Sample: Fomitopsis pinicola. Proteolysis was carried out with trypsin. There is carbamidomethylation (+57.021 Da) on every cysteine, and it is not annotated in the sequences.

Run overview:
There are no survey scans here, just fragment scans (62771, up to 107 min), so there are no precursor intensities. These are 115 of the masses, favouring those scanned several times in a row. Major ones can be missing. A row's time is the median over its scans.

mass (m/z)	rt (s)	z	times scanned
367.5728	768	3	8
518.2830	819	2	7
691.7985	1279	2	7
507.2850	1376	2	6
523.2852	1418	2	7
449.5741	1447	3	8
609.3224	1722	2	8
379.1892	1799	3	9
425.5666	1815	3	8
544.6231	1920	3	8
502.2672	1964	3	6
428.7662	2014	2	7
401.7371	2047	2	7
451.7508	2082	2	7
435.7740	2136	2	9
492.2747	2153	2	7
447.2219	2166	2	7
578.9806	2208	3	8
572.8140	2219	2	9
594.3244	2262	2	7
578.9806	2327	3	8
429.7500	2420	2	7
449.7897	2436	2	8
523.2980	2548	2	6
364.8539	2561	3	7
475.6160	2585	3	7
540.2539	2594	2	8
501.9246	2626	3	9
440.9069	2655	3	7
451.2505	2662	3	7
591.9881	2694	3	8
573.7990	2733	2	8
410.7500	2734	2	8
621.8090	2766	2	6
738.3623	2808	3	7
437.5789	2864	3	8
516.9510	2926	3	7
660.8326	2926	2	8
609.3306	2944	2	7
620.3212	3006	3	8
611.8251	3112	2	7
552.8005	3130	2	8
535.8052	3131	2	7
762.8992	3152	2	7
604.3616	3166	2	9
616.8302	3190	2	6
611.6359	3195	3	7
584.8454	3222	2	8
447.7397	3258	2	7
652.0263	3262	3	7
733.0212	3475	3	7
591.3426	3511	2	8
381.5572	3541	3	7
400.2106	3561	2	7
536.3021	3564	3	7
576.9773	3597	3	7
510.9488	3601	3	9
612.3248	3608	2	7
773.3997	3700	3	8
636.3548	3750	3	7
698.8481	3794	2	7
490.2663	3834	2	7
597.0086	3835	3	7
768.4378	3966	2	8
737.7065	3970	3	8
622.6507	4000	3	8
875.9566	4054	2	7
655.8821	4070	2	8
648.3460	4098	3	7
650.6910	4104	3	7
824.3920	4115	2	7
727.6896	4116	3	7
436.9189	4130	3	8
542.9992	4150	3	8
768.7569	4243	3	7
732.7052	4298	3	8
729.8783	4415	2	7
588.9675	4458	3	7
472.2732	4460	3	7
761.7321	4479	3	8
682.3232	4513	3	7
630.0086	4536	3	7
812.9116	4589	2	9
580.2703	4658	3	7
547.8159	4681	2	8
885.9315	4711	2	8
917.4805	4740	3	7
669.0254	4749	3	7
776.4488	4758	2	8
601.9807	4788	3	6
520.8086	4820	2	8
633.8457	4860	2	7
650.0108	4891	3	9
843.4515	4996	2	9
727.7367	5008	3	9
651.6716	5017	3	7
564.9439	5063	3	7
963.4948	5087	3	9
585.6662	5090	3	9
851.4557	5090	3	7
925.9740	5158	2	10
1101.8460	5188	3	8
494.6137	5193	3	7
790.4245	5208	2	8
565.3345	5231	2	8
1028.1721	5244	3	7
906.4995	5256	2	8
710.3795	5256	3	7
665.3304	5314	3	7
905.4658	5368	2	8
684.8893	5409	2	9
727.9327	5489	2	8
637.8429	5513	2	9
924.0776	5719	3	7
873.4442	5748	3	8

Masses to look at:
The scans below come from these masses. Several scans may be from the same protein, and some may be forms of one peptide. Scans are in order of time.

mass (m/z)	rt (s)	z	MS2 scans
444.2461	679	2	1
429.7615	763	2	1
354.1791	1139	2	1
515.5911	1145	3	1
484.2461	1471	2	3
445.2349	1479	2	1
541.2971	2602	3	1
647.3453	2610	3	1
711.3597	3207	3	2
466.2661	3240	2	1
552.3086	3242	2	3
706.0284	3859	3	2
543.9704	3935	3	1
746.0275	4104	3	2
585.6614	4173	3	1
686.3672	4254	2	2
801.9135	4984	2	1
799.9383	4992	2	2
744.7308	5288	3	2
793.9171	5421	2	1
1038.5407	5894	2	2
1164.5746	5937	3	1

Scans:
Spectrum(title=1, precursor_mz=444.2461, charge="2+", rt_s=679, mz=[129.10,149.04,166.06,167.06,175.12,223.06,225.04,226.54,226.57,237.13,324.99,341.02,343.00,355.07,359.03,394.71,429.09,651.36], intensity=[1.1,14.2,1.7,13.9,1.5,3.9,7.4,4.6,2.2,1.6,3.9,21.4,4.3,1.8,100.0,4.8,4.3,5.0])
Assigned peaks: 175.12 -> y(1), 651.36 -> y(5), 394.71 -> y(6)++, 237.13 -> b(2)
Candidate: VHGYQKR
Chance of being right: 90%
From: Ricin B lectin domain-containing protein (FOMPIDRAFT_82435, S8E2V5, Fomitopsis schrenkii)

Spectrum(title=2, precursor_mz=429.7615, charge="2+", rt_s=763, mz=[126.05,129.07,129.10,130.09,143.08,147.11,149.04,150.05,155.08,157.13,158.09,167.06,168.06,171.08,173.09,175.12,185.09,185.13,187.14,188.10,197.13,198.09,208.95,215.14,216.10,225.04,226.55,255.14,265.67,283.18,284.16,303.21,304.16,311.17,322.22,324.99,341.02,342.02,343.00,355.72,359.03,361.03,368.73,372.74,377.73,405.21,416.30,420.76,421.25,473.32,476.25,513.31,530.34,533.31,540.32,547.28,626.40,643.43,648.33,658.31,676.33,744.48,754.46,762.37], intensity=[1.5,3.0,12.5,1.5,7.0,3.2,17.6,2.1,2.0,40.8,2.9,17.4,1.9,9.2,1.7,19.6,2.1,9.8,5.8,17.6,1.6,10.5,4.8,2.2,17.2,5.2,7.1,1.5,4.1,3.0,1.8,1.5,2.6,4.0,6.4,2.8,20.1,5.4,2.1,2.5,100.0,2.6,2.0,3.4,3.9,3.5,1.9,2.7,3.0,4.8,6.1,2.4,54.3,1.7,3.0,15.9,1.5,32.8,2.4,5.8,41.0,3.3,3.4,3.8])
Assigned peaks: 175.12 -> y(1), 303.21 -> y(2), 416.30 -> y(3), 473.32 -> y(4), 530.34 -> y(5), 265.67 -> y(5)++, 643.43 -> y(6), 322.22 -> y(6)++, 744.48 -> y(7), 372.74 -> y(7)++, 216.10 -> b(2), 158.09 -> y(1)-NH3, 513.31 -> y(5)-NH3, 626.40 -> y(6)-NH3, 198.09 -> b(2)-H2O, 311.17 -> b(3)-H2O, 188.10 -> a(2), 420.76 -> precursor-H2O++, 421.25 -> precursor-NH3++
Candidate: NTIGGLKR
Chance of being right: 99%
From: Heat shock protein 70 (FOMPIDRAFT_1025113, S8DVH0, Fomitopsis schrenkii)
Further peaks fit a co-eluting peptide: AIEAATER, 2+, precursor 430.73. Ions: 185.13 -> b(2), 304.16 -> y(2), 405.21 -> y(3), 476.25 -> y(4), 547.28 -> y(5), 676.33 -> y(6)

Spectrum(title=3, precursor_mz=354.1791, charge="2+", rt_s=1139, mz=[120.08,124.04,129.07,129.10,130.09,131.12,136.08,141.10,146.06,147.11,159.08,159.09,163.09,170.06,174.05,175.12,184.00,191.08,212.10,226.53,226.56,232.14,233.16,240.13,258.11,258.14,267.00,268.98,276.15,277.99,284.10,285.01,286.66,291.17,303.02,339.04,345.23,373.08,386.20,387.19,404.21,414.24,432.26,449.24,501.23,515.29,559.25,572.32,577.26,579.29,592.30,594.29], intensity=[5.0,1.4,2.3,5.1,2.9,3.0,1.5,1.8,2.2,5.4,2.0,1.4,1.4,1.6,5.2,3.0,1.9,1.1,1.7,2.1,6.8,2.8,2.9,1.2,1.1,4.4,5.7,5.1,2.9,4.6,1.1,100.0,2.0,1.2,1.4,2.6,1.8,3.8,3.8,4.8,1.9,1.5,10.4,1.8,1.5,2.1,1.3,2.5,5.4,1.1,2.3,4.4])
Assigned peaks: 175.12 -> y(1), 232.14 -> y(2), 345.23 -> y(3), 432.26 -> y(4), 579.29 -> y(5), 129.07 -> b(2), 414.24 -> y(4)-H2O, 515.29 -> y(5)-CH4SO, 572.32 -> y(6)-CH4SO, 212.10 -> b(3)-CH4SO
Candidate: AGM[+15.9949]SIGR
Chance of being right: 80%
Runners-up: something else (prob. 20%)
From: 40S ribosomal protein S14 (FOMPIDRAFT_1021662, S8EPB6, Fomitopsis schrenkii), if the peptide is right

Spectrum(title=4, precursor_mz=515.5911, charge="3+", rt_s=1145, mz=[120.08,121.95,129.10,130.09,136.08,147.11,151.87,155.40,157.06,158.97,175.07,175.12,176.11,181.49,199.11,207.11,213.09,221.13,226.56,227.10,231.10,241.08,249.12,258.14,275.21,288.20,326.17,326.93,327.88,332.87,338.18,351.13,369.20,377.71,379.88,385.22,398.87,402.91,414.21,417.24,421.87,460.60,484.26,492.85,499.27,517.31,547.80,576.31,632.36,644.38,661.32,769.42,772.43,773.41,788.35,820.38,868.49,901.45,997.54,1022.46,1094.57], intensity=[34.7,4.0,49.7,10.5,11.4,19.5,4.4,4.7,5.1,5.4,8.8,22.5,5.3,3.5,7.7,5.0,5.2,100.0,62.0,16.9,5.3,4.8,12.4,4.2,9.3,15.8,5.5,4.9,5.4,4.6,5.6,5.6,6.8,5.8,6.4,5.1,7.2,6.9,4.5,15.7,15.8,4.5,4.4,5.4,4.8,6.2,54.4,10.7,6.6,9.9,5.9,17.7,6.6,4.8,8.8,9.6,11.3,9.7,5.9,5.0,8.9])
Assigned peaks: 147.11 -> y(1), 275.21 -> y(2), 632.36 -> y(5), 769.42 -> y(6), 385.22 -> y(6)++, 868.49 -> y(7), 997.54 -> y(8), 499.27 -> y(8)++, 547.80 -> y(9)++, 249.12 -> b(2), 129.10 -> y(1)-H2O, 130.09 -> y(1)-NH3, 221.13 -> a(2), 199.11 -> int. PE-CO, 213.09 -> int. DP, 227.10 -> int. PE, 326.17 -> int. PEV, 120.08 -> imm(F)
Candidate: TFSDPEVHEVEKK
Chance of being right: 99%
From: Heat shock protein 70 (FOMPIDRAFT_1025113, S8DVH0, Fomitopsis schrenkii)

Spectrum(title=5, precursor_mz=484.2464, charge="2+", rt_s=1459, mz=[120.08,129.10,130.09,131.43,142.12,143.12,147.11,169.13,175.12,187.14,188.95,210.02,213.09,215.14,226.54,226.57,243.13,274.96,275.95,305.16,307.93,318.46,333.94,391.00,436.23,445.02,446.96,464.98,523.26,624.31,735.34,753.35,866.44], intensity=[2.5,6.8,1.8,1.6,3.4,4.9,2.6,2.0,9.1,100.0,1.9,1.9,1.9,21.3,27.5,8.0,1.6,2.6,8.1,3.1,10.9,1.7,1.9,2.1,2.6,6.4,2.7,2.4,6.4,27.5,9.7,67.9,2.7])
Assigned peaks: 175.12 -> y(1), 436.23 -> y(3), 523.26 -> y(4), 624.31 -> y(5), 753.35 -> y(6), 866.44 -> y(7), 215.14 -> b(2), 305.16 -> y(2)-NH3, 735.34 -> y(6)-H2O, 187.14 -> a(2), 243.13 -> int. LE, 120.08 -> imm(F)
Candidate: TLETSNFR
Chance of being right: 99%
From: Heat shock protein 70 (FOMPIDRAFT_1025113, S8DVH0, Fomitopsis schrenkii)

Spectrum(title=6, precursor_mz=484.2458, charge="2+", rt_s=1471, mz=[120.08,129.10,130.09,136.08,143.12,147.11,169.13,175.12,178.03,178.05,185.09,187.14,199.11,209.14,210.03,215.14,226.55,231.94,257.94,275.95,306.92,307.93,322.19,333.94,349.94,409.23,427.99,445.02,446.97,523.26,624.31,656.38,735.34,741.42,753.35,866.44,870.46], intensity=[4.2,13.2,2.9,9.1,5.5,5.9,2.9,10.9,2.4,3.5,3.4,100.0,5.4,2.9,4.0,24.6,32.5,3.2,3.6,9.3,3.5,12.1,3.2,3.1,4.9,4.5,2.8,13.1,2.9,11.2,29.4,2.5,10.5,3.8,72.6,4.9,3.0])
The same precursor as scan 5 and at about the same time. Shared peaks include that scan's b(2), y(1), y(4), y(5), y(6) and y(7).
Assigned peaks: 175.12 -> y(1), 322.19 -> y(2), 523.26 -> y(4), 624.31 -> y(5), 753.35 -> y(6), 866.44 -> y(7), 215.14 -> b(2), 735.34 -> y(6)-H2O, 187.14 -> a(2), 120.08 -> imm(F)
Candidate: TLETSNFR
Chance of being right: 99%
From: Heat shock protein 70 (FOMPIDRAFT_1025113, S8DVH0, Fomitopsis schrenkii)

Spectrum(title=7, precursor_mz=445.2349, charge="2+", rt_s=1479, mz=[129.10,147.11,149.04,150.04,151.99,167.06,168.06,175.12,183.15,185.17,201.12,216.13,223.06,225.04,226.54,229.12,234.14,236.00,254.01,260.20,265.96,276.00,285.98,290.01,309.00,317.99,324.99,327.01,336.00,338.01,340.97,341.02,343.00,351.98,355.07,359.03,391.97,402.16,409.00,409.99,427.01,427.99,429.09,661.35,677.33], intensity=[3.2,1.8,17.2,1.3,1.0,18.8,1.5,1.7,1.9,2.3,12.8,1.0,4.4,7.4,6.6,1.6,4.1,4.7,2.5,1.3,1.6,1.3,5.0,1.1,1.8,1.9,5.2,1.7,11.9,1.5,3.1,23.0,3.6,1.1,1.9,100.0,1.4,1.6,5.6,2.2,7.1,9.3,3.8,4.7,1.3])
Assigned peaks: 147.11 -> y(1), 260.20 -> y(2), 661.35 -> y(6), 229.12 -> b(2), 129.10 -> y(1)-H2O, 201.12 -> a(2)
Candidate: DIASNELK
Chance of being right: 90%
From: Heat shock protein 70 (FOMPIDRAFT_1025113, S8DVH0, Fomitopsis schrenkii)

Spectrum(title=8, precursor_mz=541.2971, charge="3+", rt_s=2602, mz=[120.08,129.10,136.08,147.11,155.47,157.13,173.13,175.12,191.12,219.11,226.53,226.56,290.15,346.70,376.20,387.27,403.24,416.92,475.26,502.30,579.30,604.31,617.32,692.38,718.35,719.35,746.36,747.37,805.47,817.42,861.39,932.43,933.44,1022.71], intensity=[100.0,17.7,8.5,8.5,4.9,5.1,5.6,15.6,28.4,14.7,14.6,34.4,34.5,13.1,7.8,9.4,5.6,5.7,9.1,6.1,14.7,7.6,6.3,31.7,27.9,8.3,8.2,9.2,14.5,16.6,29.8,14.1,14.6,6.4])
Assigned peaks: 175.12 -> y(1), 376.20 -> y(3), 475.26 -> y(4), 604.31 -> y(5), 718.35 -> y(6), 817.42 -> y(7), 579.30 -> b(5), 290.15 -> b(5)++, 692.38 -> b(6), 346.70 -> b(6)++, 805.47 -> b(7), 403.24 -> b(7)++
Candidate: HRGIDIIVNEVSNR
Chance of being right: 99%
From: Heat shock protein 70 (FOMPIDRAFT_1025113, S8DVH0, Fomitopsis schrenkii)
Further peaks fit a co-eluting peptide: FADEDDVLR, 2+, precursor 540.25. Ions: 219.11 -> b(2), 387.27 -> y(3), 617.32 -> y(5), 746.36 -> y(6), 861.39 -> y(7), 932.43 -> y(8)

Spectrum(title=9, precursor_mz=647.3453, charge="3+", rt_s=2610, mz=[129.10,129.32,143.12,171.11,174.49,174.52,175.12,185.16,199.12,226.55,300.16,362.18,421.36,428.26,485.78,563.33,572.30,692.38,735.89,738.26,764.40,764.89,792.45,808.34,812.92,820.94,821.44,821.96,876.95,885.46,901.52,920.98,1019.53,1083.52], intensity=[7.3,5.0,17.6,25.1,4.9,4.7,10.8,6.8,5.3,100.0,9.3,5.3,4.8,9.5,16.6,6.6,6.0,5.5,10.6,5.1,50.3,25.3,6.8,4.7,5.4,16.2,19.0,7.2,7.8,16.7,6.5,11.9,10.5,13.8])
Assigned peaks: 175.12 -> y(1), 428.26 -> y(7)++, 485.78 -> y(8)++, 735.89 -> y(13)++, 764.40 -> y(14)++, 820.94 -> y(15)++, 885.46 -> y(16)++, 920.98 -> y(17)++, 171.11 -> b(2), 300.16 -> b(3), 876.95 -> y(16)-NH3++, 143.12 -> a(2), 821.44 -> y(15)++ M+1
Candidate: VAELGSQIGDDRPISQVR
Chance of being right: 99%
From: Pre-mRNA processing factor 4 (PRP4)-like domain-containing protein (FOMPIDRAFT_1162809, S8FR69, Fomitopsis schrenkii)

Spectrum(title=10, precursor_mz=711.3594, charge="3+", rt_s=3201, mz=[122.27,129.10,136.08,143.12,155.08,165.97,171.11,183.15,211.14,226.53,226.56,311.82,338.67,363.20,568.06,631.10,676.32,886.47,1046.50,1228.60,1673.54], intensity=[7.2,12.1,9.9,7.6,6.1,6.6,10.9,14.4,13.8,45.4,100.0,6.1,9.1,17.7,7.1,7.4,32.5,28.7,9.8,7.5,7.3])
Assigned peaks: 363.20 -> y(3), 676.32 -> y(6), 338.67 -> y(6)++, 886.47 -> y(8), 1046.50 -> b(10), 1228.60 -> b(12)-H2O
Candidate: AGM[+15.9949]SIGRIEDVTPIPTDSTR
Chance of being right: 60%
Runners-up: something else (prob. 40%)
From: 40S ribosomal protein S14 (FOMPIDRAFT_1021662, S8EPB6, Fomitopsis schrenkii), if the peptide is right

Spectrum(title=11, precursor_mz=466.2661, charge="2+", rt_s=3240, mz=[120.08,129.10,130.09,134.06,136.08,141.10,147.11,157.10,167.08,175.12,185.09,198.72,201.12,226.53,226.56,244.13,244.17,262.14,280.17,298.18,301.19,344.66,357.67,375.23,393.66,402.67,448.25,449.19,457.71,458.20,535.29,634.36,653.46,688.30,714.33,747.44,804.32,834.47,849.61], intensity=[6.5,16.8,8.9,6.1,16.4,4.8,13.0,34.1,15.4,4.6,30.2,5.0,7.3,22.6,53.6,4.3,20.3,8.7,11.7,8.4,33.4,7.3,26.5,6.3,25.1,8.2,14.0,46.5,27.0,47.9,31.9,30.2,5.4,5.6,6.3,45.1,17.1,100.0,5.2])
Assigned peaks: 147.11 -> y(1), 244.17 -> y(2), 301.19 -> y(3), 448.25 -> y(4), 535.29 -> y(5), 634.36 -> y(6), 747.44 -> y(7), 834.47 -> y(8), 185.09 -> b(2), 298.18 -> b(3), 129.10 -> y(1)-H2O, 130.09 -> y(1)-NH3, 167.08 -> b(2)-H2O, 280.17 -> b(3)-H2O, 157.10 -> a(2), 201.12 -> int. SL, 120.08 -> imm(F)
Candidate: PSLVSFGPK
Chance of being right: 99%
From: Heat shock protein 70 (FOMPIDRAFT_1025113, S8DVH0, Fomitopsis schrenkii)

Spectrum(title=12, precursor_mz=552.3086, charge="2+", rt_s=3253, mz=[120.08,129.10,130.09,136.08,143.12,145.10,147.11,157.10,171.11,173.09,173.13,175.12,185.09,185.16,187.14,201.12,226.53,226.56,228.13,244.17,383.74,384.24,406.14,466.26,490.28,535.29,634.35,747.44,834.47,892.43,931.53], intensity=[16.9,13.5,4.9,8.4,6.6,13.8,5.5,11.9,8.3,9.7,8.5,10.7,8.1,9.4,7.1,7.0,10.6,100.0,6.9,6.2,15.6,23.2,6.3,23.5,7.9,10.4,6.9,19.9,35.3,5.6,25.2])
Compared with scan 11, the neutral mass is about 172.08 Da heavier. The peaks in common include scan 11's y(1), y(2), y(5), y(6), y(7) and y(8).
Assigned peaks: 147.11 -> y(1), 244.17 -> y(2), 535.29 -> y(5), 634.35 -> y(6), 747.44 -> y(7), 834.47 -> y(8), 931.53 -> y(9), 466.26 -> y(9)++, 173.09 -> b(2), 129.10 -> y(1)-H2O, 130.09 -> y(1)-NH3, 145.10 -> a(2), 120.08 -> imm(F)
Candidate: ATPSLVSFGPK
Chance of being right: 99%
From: Heat shock protein 70 (FOMPIDRAFT_1025113, S8DVH0, Fomitopsis schrenkii)

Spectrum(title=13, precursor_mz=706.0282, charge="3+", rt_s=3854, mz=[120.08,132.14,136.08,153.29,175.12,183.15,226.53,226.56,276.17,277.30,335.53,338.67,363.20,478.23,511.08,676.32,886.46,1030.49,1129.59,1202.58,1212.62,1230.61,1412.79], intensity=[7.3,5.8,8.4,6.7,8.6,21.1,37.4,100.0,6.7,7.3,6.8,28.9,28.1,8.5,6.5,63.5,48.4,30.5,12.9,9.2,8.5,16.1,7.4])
Assigned peaks: 175.12 -> y(1), 276.17 -> y(2), 363.20 -> y(3), 478.23 -> y(4), 676.32 -> y(6), 338.67 -> y(6)++, 886.46 -> y(8), 1030.49 -> b(10), 1230.61 -> b(12), 1212.62 -> b(12)-H2O
Candidate: AGMSIGRIEDVTPIPTDSTR
Chance of being right: 90%
From: 40S ribosomal protein S14 (FOMPIDRAFT_1021662, S8EPB6, Fomitopsis schrenkii)

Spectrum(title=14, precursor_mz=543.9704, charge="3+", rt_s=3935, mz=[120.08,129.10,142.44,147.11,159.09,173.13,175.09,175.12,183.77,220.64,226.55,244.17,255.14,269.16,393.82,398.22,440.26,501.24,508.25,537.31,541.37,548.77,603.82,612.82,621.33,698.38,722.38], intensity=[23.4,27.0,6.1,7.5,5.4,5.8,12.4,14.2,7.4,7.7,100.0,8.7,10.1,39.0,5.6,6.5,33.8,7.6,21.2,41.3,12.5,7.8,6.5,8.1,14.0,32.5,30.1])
Assigned peaks: 175.12 -> y(1), 508.25 -> y(4), 621.33 -> y(5), 722.38 -> y(6), 698.38 -> b(6), 398.22 -> b(7)++, 120.08 -> imm(F)
Candidate: LREIGEPITLFGER
Chance of being right: 90%
From: Pre-mRNA processing factor 4 (PRP4)-like domain-containing protein (FOMPIDRAFT_1162809, S8FR69, Fomitopsis schrenkii)

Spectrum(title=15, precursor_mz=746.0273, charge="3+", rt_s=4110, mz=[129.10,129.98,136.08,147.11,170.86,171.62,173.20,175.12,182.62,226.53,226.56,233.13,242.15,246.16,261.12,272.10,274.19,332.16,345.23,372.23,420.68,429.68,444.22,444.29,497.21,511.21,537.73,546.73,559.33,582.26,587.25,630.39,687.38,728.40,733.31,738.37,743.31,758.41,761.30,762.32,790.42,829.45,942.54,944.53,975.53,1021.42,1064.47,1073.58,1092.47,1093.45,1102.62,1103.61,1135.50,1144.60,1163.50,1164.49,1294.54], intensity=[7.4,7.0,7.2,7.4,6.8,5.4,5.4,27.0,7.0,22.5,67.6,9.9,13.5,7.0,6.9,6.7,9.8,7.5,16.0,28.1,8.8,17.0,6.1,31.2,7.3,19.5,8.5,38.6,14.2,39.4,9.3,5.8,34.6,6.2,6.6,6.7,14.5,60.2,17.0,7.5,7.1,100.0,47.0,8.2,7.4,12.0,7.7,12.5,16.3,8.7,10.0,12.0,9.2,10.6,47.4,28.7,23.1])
Assigned peaks: 175.12 -> y(1), 274.19 -> y(2), 345.23 -> y(3), 444.29 -> y(4), 559.33 -> y(5), 687.38 -> y(6), 758.41 -> y(7), 829.45 -> y(8), 942.54 -> y(9), 1073.58 -> y(10), 1144.60 -> y(11), 587.25 -> b(5), 761.30 -> b(7), 429.68 -> b(8)++, 1021.42 -> b(9), 511.21 -> b(9)++, 1092.47 -> b(10), 546.73 -> b(10)++, 1163.50 -> b(11), 582.26 -> b(11)++, 1294.54 -> b(12), 743.31 -> b(7)-H2O, 420.68 -> b(8)-H2O++, 537.73 -> b(10)-H2O++, 733.31 -> a(7), 1135.50 -> a(11), 233.13 -> int. PY-CO, 261.12 -> int. PY, 332.16 -> int. PYA, 136.08 -> imm(Y)
Candidate: ADRDESSPYAAMLAAQDVAVR
Chance of being right: 99%
From: 40S ribosomal protein S14 (FOMPIDRAFT_1021662, S8EPB6, Fomitopsis schrenkii)

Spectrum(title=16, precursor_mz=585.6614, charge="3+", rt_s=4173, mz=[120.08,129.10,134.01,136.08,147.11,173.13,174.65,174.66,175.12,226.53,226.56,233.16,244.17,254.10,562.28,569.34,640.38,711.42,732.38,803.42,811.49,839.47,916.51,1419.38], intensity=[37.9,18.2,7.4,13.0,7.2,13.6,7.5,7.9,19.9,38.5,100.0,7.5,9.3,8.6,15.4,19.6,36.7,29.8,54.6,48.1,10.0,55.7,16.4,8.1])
Assigned peaks: 175.12 -> y(1), 562.28 -> y(4), 732.38 -> y(6), 803.42 -> y(7), 916.51 -> y(8), 569.34 -> b(5), 640.38 -> b(6), 711.42 -> b(7), 839.47 -> b(8)
Candidate: RALLDAAQIAGLNCLR
Chance of being right: 99%
From: Heat shock protein 70 (FOMPIDRAFT_1025113, S8DVH0, Fomitopsis schrenkii)

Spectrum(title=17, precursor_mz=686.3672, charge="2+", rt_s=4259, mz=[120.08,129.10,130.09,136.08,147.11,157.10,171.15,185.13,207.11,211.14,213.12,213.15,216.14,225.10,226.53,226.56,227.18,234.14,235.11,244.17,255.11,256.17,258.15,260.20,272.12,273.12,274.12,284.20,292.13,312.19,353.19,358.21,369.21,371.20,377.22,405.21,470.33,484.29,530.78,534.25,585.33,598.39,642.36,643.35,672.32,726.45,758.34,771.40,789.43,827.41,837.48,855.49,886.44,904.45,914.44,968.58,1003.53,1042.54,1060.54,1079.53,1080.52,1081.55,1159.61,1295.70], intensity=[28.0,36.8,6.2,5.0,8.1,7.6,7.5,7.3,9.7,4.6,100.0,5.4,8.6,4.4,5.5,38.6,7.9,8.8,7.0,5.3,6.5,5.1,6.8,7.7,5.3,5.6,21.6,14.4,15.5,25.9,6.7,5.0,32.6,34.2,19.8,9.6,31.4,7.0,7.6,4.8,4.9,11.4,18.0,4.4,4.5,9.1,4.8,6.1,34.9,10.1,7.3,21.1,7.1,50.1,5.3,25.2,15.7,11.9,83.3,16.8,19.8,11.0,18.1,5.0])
Assigned peaks: 147.11 -> y(1), 234.14 -> y(2), 371.20 -> y(3), 484.29 -> y(4), 585.33 -> y(5), 642.36 -> y(6), 789.43 -> y(7), 904.45 -> y(8), 1003.53 -> y(9), 1060.54 -> y(10), 530.78 -> y(10)++, 1159.61 -> y(11), 213.12 -> b(2), 312.19 -> b(3), 369.21 -> b(4), 129.10 -> y(1)-H2O, 130.09 -> y(1)-NH3, 216.14 -> y(2)-H2O, 353.19 -> y(3)-H2O, 771.40 -> y(7)-H2O, 886.44 -> y(8)-H2O, 1042.54 -> y(10)-H2O, 185.13 -> a(2), 284.20 -> a(3), 157.10 -> int. VG, 225.10 -> int. HS, 256.17 -> int. VVG, 272.12 -> int. GVD, 120.08 -> imm(F)
Candidate: [+42.0106]-AVVGVDFGTLHSK
Chance of being right: 99%
From: Heat shock protein 70 (FOMPIDRAFT_1025113, S8DVH0, Fomitopsis schrenkii)
Further peaks fit a co-eluting peptide: FSGLIEQGAPLLK, 2+, precursor 686.89. Ions: 235.11 -> b(2), 260.20 -> y(2), 292.13 -> b(3), 405.21 -> b(4), 470.33 -> y(4), 598.39 -> y(6), 726.45 -> y(7), 855.49 -> y(8), 968.58 -> y(9)

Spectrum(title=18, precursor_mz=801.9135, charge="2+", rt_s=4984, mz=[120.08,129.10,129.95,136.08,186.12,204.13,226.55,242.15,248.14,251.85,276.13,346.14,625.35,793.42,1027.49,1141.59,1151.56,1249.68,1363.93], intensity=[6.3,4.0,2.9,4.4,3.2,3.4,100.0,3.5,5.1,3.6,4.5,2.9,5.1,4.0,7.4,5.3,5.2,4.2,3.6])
Assigned peaks: 204.13 -> y(2), 1141.59 -> y(10), 276.13 -> b(2), 129.10 -> y(1)-H2O, 186.12 -> y(2)-H2O, 346.14 -> b(3)-NH3, 248.14 -> a(2), 793.42 -> precursor-NH3++, 120.08 -> imm(F), 136.08 -> imm(Y)
Candidate: QFSVTQLTAM[+15.9949]YLGK
Chance of being right: 60%
Runners-up: something else (prob. 40%)
From: Heat shock protein 70 (FOMPIDRAFT_1025113, S8DVH0, Fomitopsis schrenkii), if the peptide is right

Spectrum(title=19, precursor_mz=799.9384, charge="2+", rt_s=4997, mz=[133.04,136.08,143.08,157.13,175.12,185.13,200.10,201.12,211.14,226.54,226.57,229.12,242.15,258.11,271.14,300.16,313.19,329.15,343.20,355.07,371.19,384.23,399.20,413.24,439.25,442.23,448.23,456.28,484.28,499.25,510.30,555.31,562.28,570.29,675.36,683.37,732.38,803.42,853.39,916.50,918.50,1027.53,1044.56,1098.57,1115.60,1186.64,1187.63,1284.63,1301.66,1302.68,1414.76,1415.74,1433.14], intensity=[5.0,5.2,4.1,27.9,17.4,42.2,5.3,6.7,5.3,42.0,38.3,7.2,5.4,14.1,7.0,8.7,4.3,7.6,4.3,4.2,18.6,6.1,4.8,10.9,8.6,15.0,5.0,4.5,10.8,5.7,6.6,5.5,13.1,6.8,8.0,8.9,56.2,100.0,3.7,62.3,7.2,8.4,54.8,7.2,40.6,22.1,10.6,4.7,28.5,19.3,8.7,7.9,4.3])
Compared with scan 16, the neutral mass is about 156.10 Da lighter. Shared peaks include that scan's y(1), y(4), y(6), y(7) and y(8). Shifted by that mass: that scan's b(5) to 413.24 (b(4) here), b(6) to 484.28 (b(5) here), b(7) to 555.31 (b(6) here), b(8) to 683.37 (b(7) here).
Assigned peaks: 175.12 -> y(1), 448.23 -> y(3), 562.28 -> y(4), 675.36 -> y(5), 732.38 -> y(6), 803.42 -> y(7), 916.50 -> y(8), 1044.56 -> y(9), 1115.60 -> y(10), 1186.64 -> y(11), 1301.66 -> y(12), 1414.76 -> y(13), 185.13 -> b(2), 413.24 -> b(4), 484.28 -> b(5), 555.31 -> b(6), 683.37 -> b(7), 1027.53 -> y(9)-NH3, 1098.57 -> y(10)-NH3, 1284.63 -> y(12)-NH3, 157.13 -> a(2), 456.28 -> a(5), 143.08 -> int. AA, 200.10 -> int. AQ, 201.12 -> int. LD-CO, 229.12 -> int. LD, 242.15 -> int. QI, 258.11 -> int. DAA, 271.14 -> int. AAQ, 300.16 -> int. LDA, 313.19 -> int. AQI, 371.19 -> int. LDAA, 384.23 -> int. AAQI, 133.04 -> imm(C(cam))
Candidate: ALLDAAQIAGLNCLR
Chance of being right: 99%
From: Heat shock protein 70 (FOMPIDRAFT_1025113, S8DVH0, Fomitopsis schrenkii)

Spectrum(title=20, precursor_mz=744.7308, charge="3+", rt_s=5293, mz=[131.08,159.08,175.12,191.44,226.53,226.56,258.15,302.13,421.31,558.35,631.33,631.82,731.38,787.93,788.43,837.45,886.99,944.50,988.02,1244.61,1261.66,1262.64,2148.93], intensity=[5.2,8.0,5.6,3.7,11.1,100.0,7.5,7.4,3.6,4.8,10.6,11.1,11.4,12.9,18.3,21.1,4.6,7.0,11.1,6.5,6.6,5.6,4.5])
Assigned peaks: 175.12 -> y(1), 558.35 -> y(4), 1261.66 -> y(10), 631.33 -> y(10)++, 731.38 -> y(12)++, 787.93 -> y(13)++, 837.45 -> y(14)++, 886.99 -> y(15)++, 944.50 -> y(16)++, 988.02 -> y(17)++, 159.08 -> b(2), 258.15 -> b(3), 1244.61 -> y(10)-NH3, 131.08 -> a(2), 302.13 -> int. VSD, 788.43 -> y(13)++ M+1
Candidate: TGVSDVVITVPGWFTDVQRR
Chance of being right: 99%
From: Heat shock protein 70 (FOMPIDRAFT_1025113, S8DVH0, Fomitopsis schrenkii)

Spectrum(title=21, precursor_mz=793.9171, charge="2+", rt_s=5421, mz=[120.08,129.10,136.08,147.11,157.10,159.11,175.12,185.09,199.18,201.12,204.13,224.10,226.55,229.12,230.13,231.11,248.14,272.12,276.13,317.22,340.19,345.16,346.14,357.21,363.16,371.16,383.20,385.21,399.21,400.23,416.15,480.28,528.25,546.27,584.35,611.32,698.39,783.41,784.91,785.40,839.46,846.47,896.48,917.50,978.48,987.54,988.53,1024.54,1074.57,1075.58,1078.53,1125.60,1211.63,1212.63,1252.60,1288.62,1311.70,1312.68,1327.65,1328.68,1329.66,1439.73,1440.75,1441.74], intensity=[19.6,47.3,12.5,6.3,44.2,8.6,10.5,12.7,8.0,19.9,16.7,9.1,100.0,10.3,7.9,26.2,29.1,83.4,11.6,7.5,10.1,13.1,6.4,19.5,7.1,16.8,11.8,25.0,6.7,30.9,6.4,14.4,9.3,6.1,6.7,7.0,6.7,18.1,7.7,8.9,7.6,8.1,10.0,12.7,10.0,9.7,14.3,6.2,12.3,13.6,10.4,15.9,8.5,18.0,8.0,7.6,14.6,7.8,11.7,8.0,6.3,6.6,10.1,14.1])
Assigned peaks: 147.11 -> y(1), 204.13 -> y(2), 317.22 -> y(3), 480.28 -> y(4), 611.32 -> y(5), 783.41 -> y(7), 896.48 -> y(8), 1024.54 -> y(9), 1125.60 -> y(10), 1311.70 -> y(12), 276.13 -> b(2), 363.16 -> b(3), 129.10 -> y(1)-H2O, 383.20 -> y(7)-H2O++, 1440.75 -> y(13)-H2O, 1441.74 -> y(13)-NH3, 345.16 -> b(3)-H2O, 346.14 -> b(3)-NH3, 546.27 -> b(5)-NH3, 1252.60 -> b(11)-H2O, 248.14 -> a(2), 784.91 -> precursor-H2O++, 785.40 -> precursor-NH3++, 120.08 -> imm(F), 136.08 -> imm(Y)
Candidate: QFSVTQLTAMYLGK
Chance of being right: 99%
From: Heat shock protein 70 (FOMPIDRAFT_1025113, S8DVH0, Fomitopsis schrenkii)

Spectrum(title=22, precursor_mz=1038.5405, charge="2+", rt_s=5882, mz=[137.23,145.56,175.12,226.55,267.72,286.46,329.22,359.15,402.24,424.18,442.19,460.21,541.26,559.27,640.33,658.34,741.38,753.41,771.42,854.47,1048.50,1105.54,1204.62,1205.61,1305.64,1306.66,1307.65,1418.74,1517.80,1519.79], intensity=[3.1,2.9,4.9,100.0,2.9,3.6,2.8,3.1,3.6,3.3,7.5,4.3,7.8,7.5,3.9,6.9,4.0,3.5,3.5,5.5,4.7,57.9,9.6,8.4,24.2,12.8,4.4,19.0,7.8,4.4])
Compared with scan 20, this peptide measures about 156.10 Da lighter. The peaks in common include scan 20's y(1). Shifted by that mass: that scan's y(4) to 402.24 (y(3) here), y(10) to 1105.54 (y(9) here).
Assigned peaks: 175.12 -> y(1), 402.24 -> y(3), 1105.54 -> y(9), 1204.62 -> y(10), 1305.64 -> y(11), 1418.74 -> y(12), 1517.80 -> y(13), 460.21 -> b(5), 559.27 -> b(6), 658.34 -> b(7), 771.42 -> b(8), 442.19 -> b(5)-H2O, 541.26 -> b(6)-H2O, 640.33 -> b(7)-H2O, 753.41 -> b(8)-H2O, 854.47 -> b(9)-H2O, 359.15 -> int. GVSD
Candidate: TGVSDVVITVPGWFTDVQR
Chance of being right: 90%
From: Heat shock protein 70 (FOMPIDRAFT_1025113, S8DVH0, Fomitopsis schrenkii)

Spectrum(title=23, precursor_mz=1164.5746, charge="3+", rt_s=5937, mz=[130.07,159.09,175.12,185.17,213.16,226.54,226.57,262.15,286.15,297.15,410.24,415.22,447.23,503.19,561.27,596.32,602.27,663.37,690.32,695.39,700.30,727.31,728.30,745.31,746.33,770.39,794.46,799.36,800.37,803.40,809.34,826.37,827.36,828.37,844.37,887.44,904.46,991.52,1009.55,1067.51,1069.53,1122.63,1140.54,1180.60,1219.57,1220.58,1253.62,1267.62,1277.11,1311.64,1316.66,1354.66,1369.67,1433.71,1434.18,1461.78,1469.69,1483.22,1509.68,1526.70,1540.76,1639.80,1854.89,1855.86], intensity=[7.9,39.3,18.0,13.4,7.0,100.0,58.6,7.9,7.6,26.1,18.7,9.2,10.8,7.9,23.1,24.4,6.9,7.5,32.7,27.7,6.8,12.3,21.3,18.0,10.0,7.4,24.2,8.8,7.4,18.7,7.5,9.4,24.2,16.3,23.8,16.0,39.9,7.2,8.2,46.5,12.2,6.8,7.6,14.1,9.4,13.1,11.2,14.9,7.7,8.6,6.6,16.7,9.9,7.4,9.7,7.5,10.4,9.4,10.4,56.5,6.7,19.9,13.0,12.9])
Assigned peaks: -
Candidate: none found

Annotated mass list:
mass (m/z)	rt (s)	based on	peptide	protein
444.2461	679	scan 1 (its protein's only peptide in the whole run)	VHGYQKR	Ricin B lectin domain-containing protein (S8E2V5) (rests on one peptide)
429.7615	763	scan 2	NTIGGLKR	Heat shock protein 70 (S8DVH0)
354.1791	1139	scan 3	AGM[+15.9949]SIGR (uncertain)	40S ribosomal protein S14 (S8EPB6), if the peptide is right
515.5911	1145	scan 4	TFSDPEVHEVEKK	Heat shock protein 70 (S8DVH0)
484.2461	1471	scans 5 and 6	TLETSNFR	Heat shock protein 70 (S8DVH0)
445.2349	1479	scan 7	DIASNELK	Heat shock protein 70 (S8DVH0)
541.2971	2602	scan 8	HRGIDIIVNEVSNR	Heat shock protein 70 (S8DVH0)
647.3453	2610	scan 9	VAELGSQIGDDRPISQVR	Pre-mRNA processing factor 4 (PRP4)-like domain-containing protein (S8FR69)
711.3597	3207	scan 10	AGM[+15.9949]SIGRIEDVTPIPTDSTR (uncertain)	40S ribosomal protein S14 (S8EPB6), if the peptide is right
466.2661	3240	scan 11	PSLVSFGPK	Heat shock protein 70 (S8DVH0)
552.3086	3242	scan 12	ATPSLVSFGPK	Heat shock protein 70 (S8DVH0)
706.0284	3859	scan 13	AGMSIGRIEDVTPIPTDSTR	40S ribosomal protein S14 (S8EPB6)
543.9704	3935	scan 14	LREIGEPITLFGER	Pre-mRNA processing factor 4 (PRP4)-like domain-containing protein (S8FR69)
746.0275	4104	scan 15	ADRDESSPYAAMLAAQDVAVR	40S ribosomal protein S14 (S8EPB6)
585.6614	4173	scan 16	RALLDAAQIAGLNCLR	Heat shock protein 70 (S8DVH0)
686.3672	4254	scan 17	[+42.0106]-AVVGVDFGTLHSK	Heat shock protein 70 (S8DVH0)
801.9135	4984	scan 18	QFSVTQLTAM[+15.9949]YLGK (uncertain)	Heat shock protein 70 (S8DVH0), if the peptide is right
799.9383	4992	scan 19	ALLDAAQIAGLNCLR	Heat shock protein 70 (S8DVH0)
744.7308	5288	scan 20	TGVSDVVITVPGWFTDVQRR	Heat shock protein 70 (S8DVH0)
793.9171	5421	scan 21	QFSVTQLTAMYLGK	Heat shock protein 70 (S8DVH0)
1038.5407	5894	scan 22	TGVSDVVITVPGWFTDVQR	Heat shock protein 70 (S8DVH0)
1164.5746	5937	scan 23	no label	-

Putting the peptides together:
- Scans 2, 4, 5, 6, 7, 8, 11, 12, 16, 17, 19, 20, 21 and 22: 13 peptides of Heat shock protein 70 (FOMPIDRAFT_1025113, S8DVH0, Fomitopsis schrenkii). These scans cover residues 2-14, 20-44, 54-69, 74-86, 111-124 and 127-169 of its 782 residues. Scan 18 may belong here too.
- Scans 9 and 14: 2 peptides of Pre-mRNA processing factor 4 (PRP4)-like domain-containing protein (FOMPIDRAFT_1162809, S8FR69, Fomitopsis schrenkii). These scans cover residues 54-67 and 164-181 of its 505 residues.
- Scans 13 and 15: 2 peptides of 40S ribosomal protein S14 (FOMPIDRAFT_1021662, S8EPB6, Fomitopsis schrenkii). These scans cover residues 64-84 and 122-141 of its 151 residues. Scans 3 and 10 may belong here too.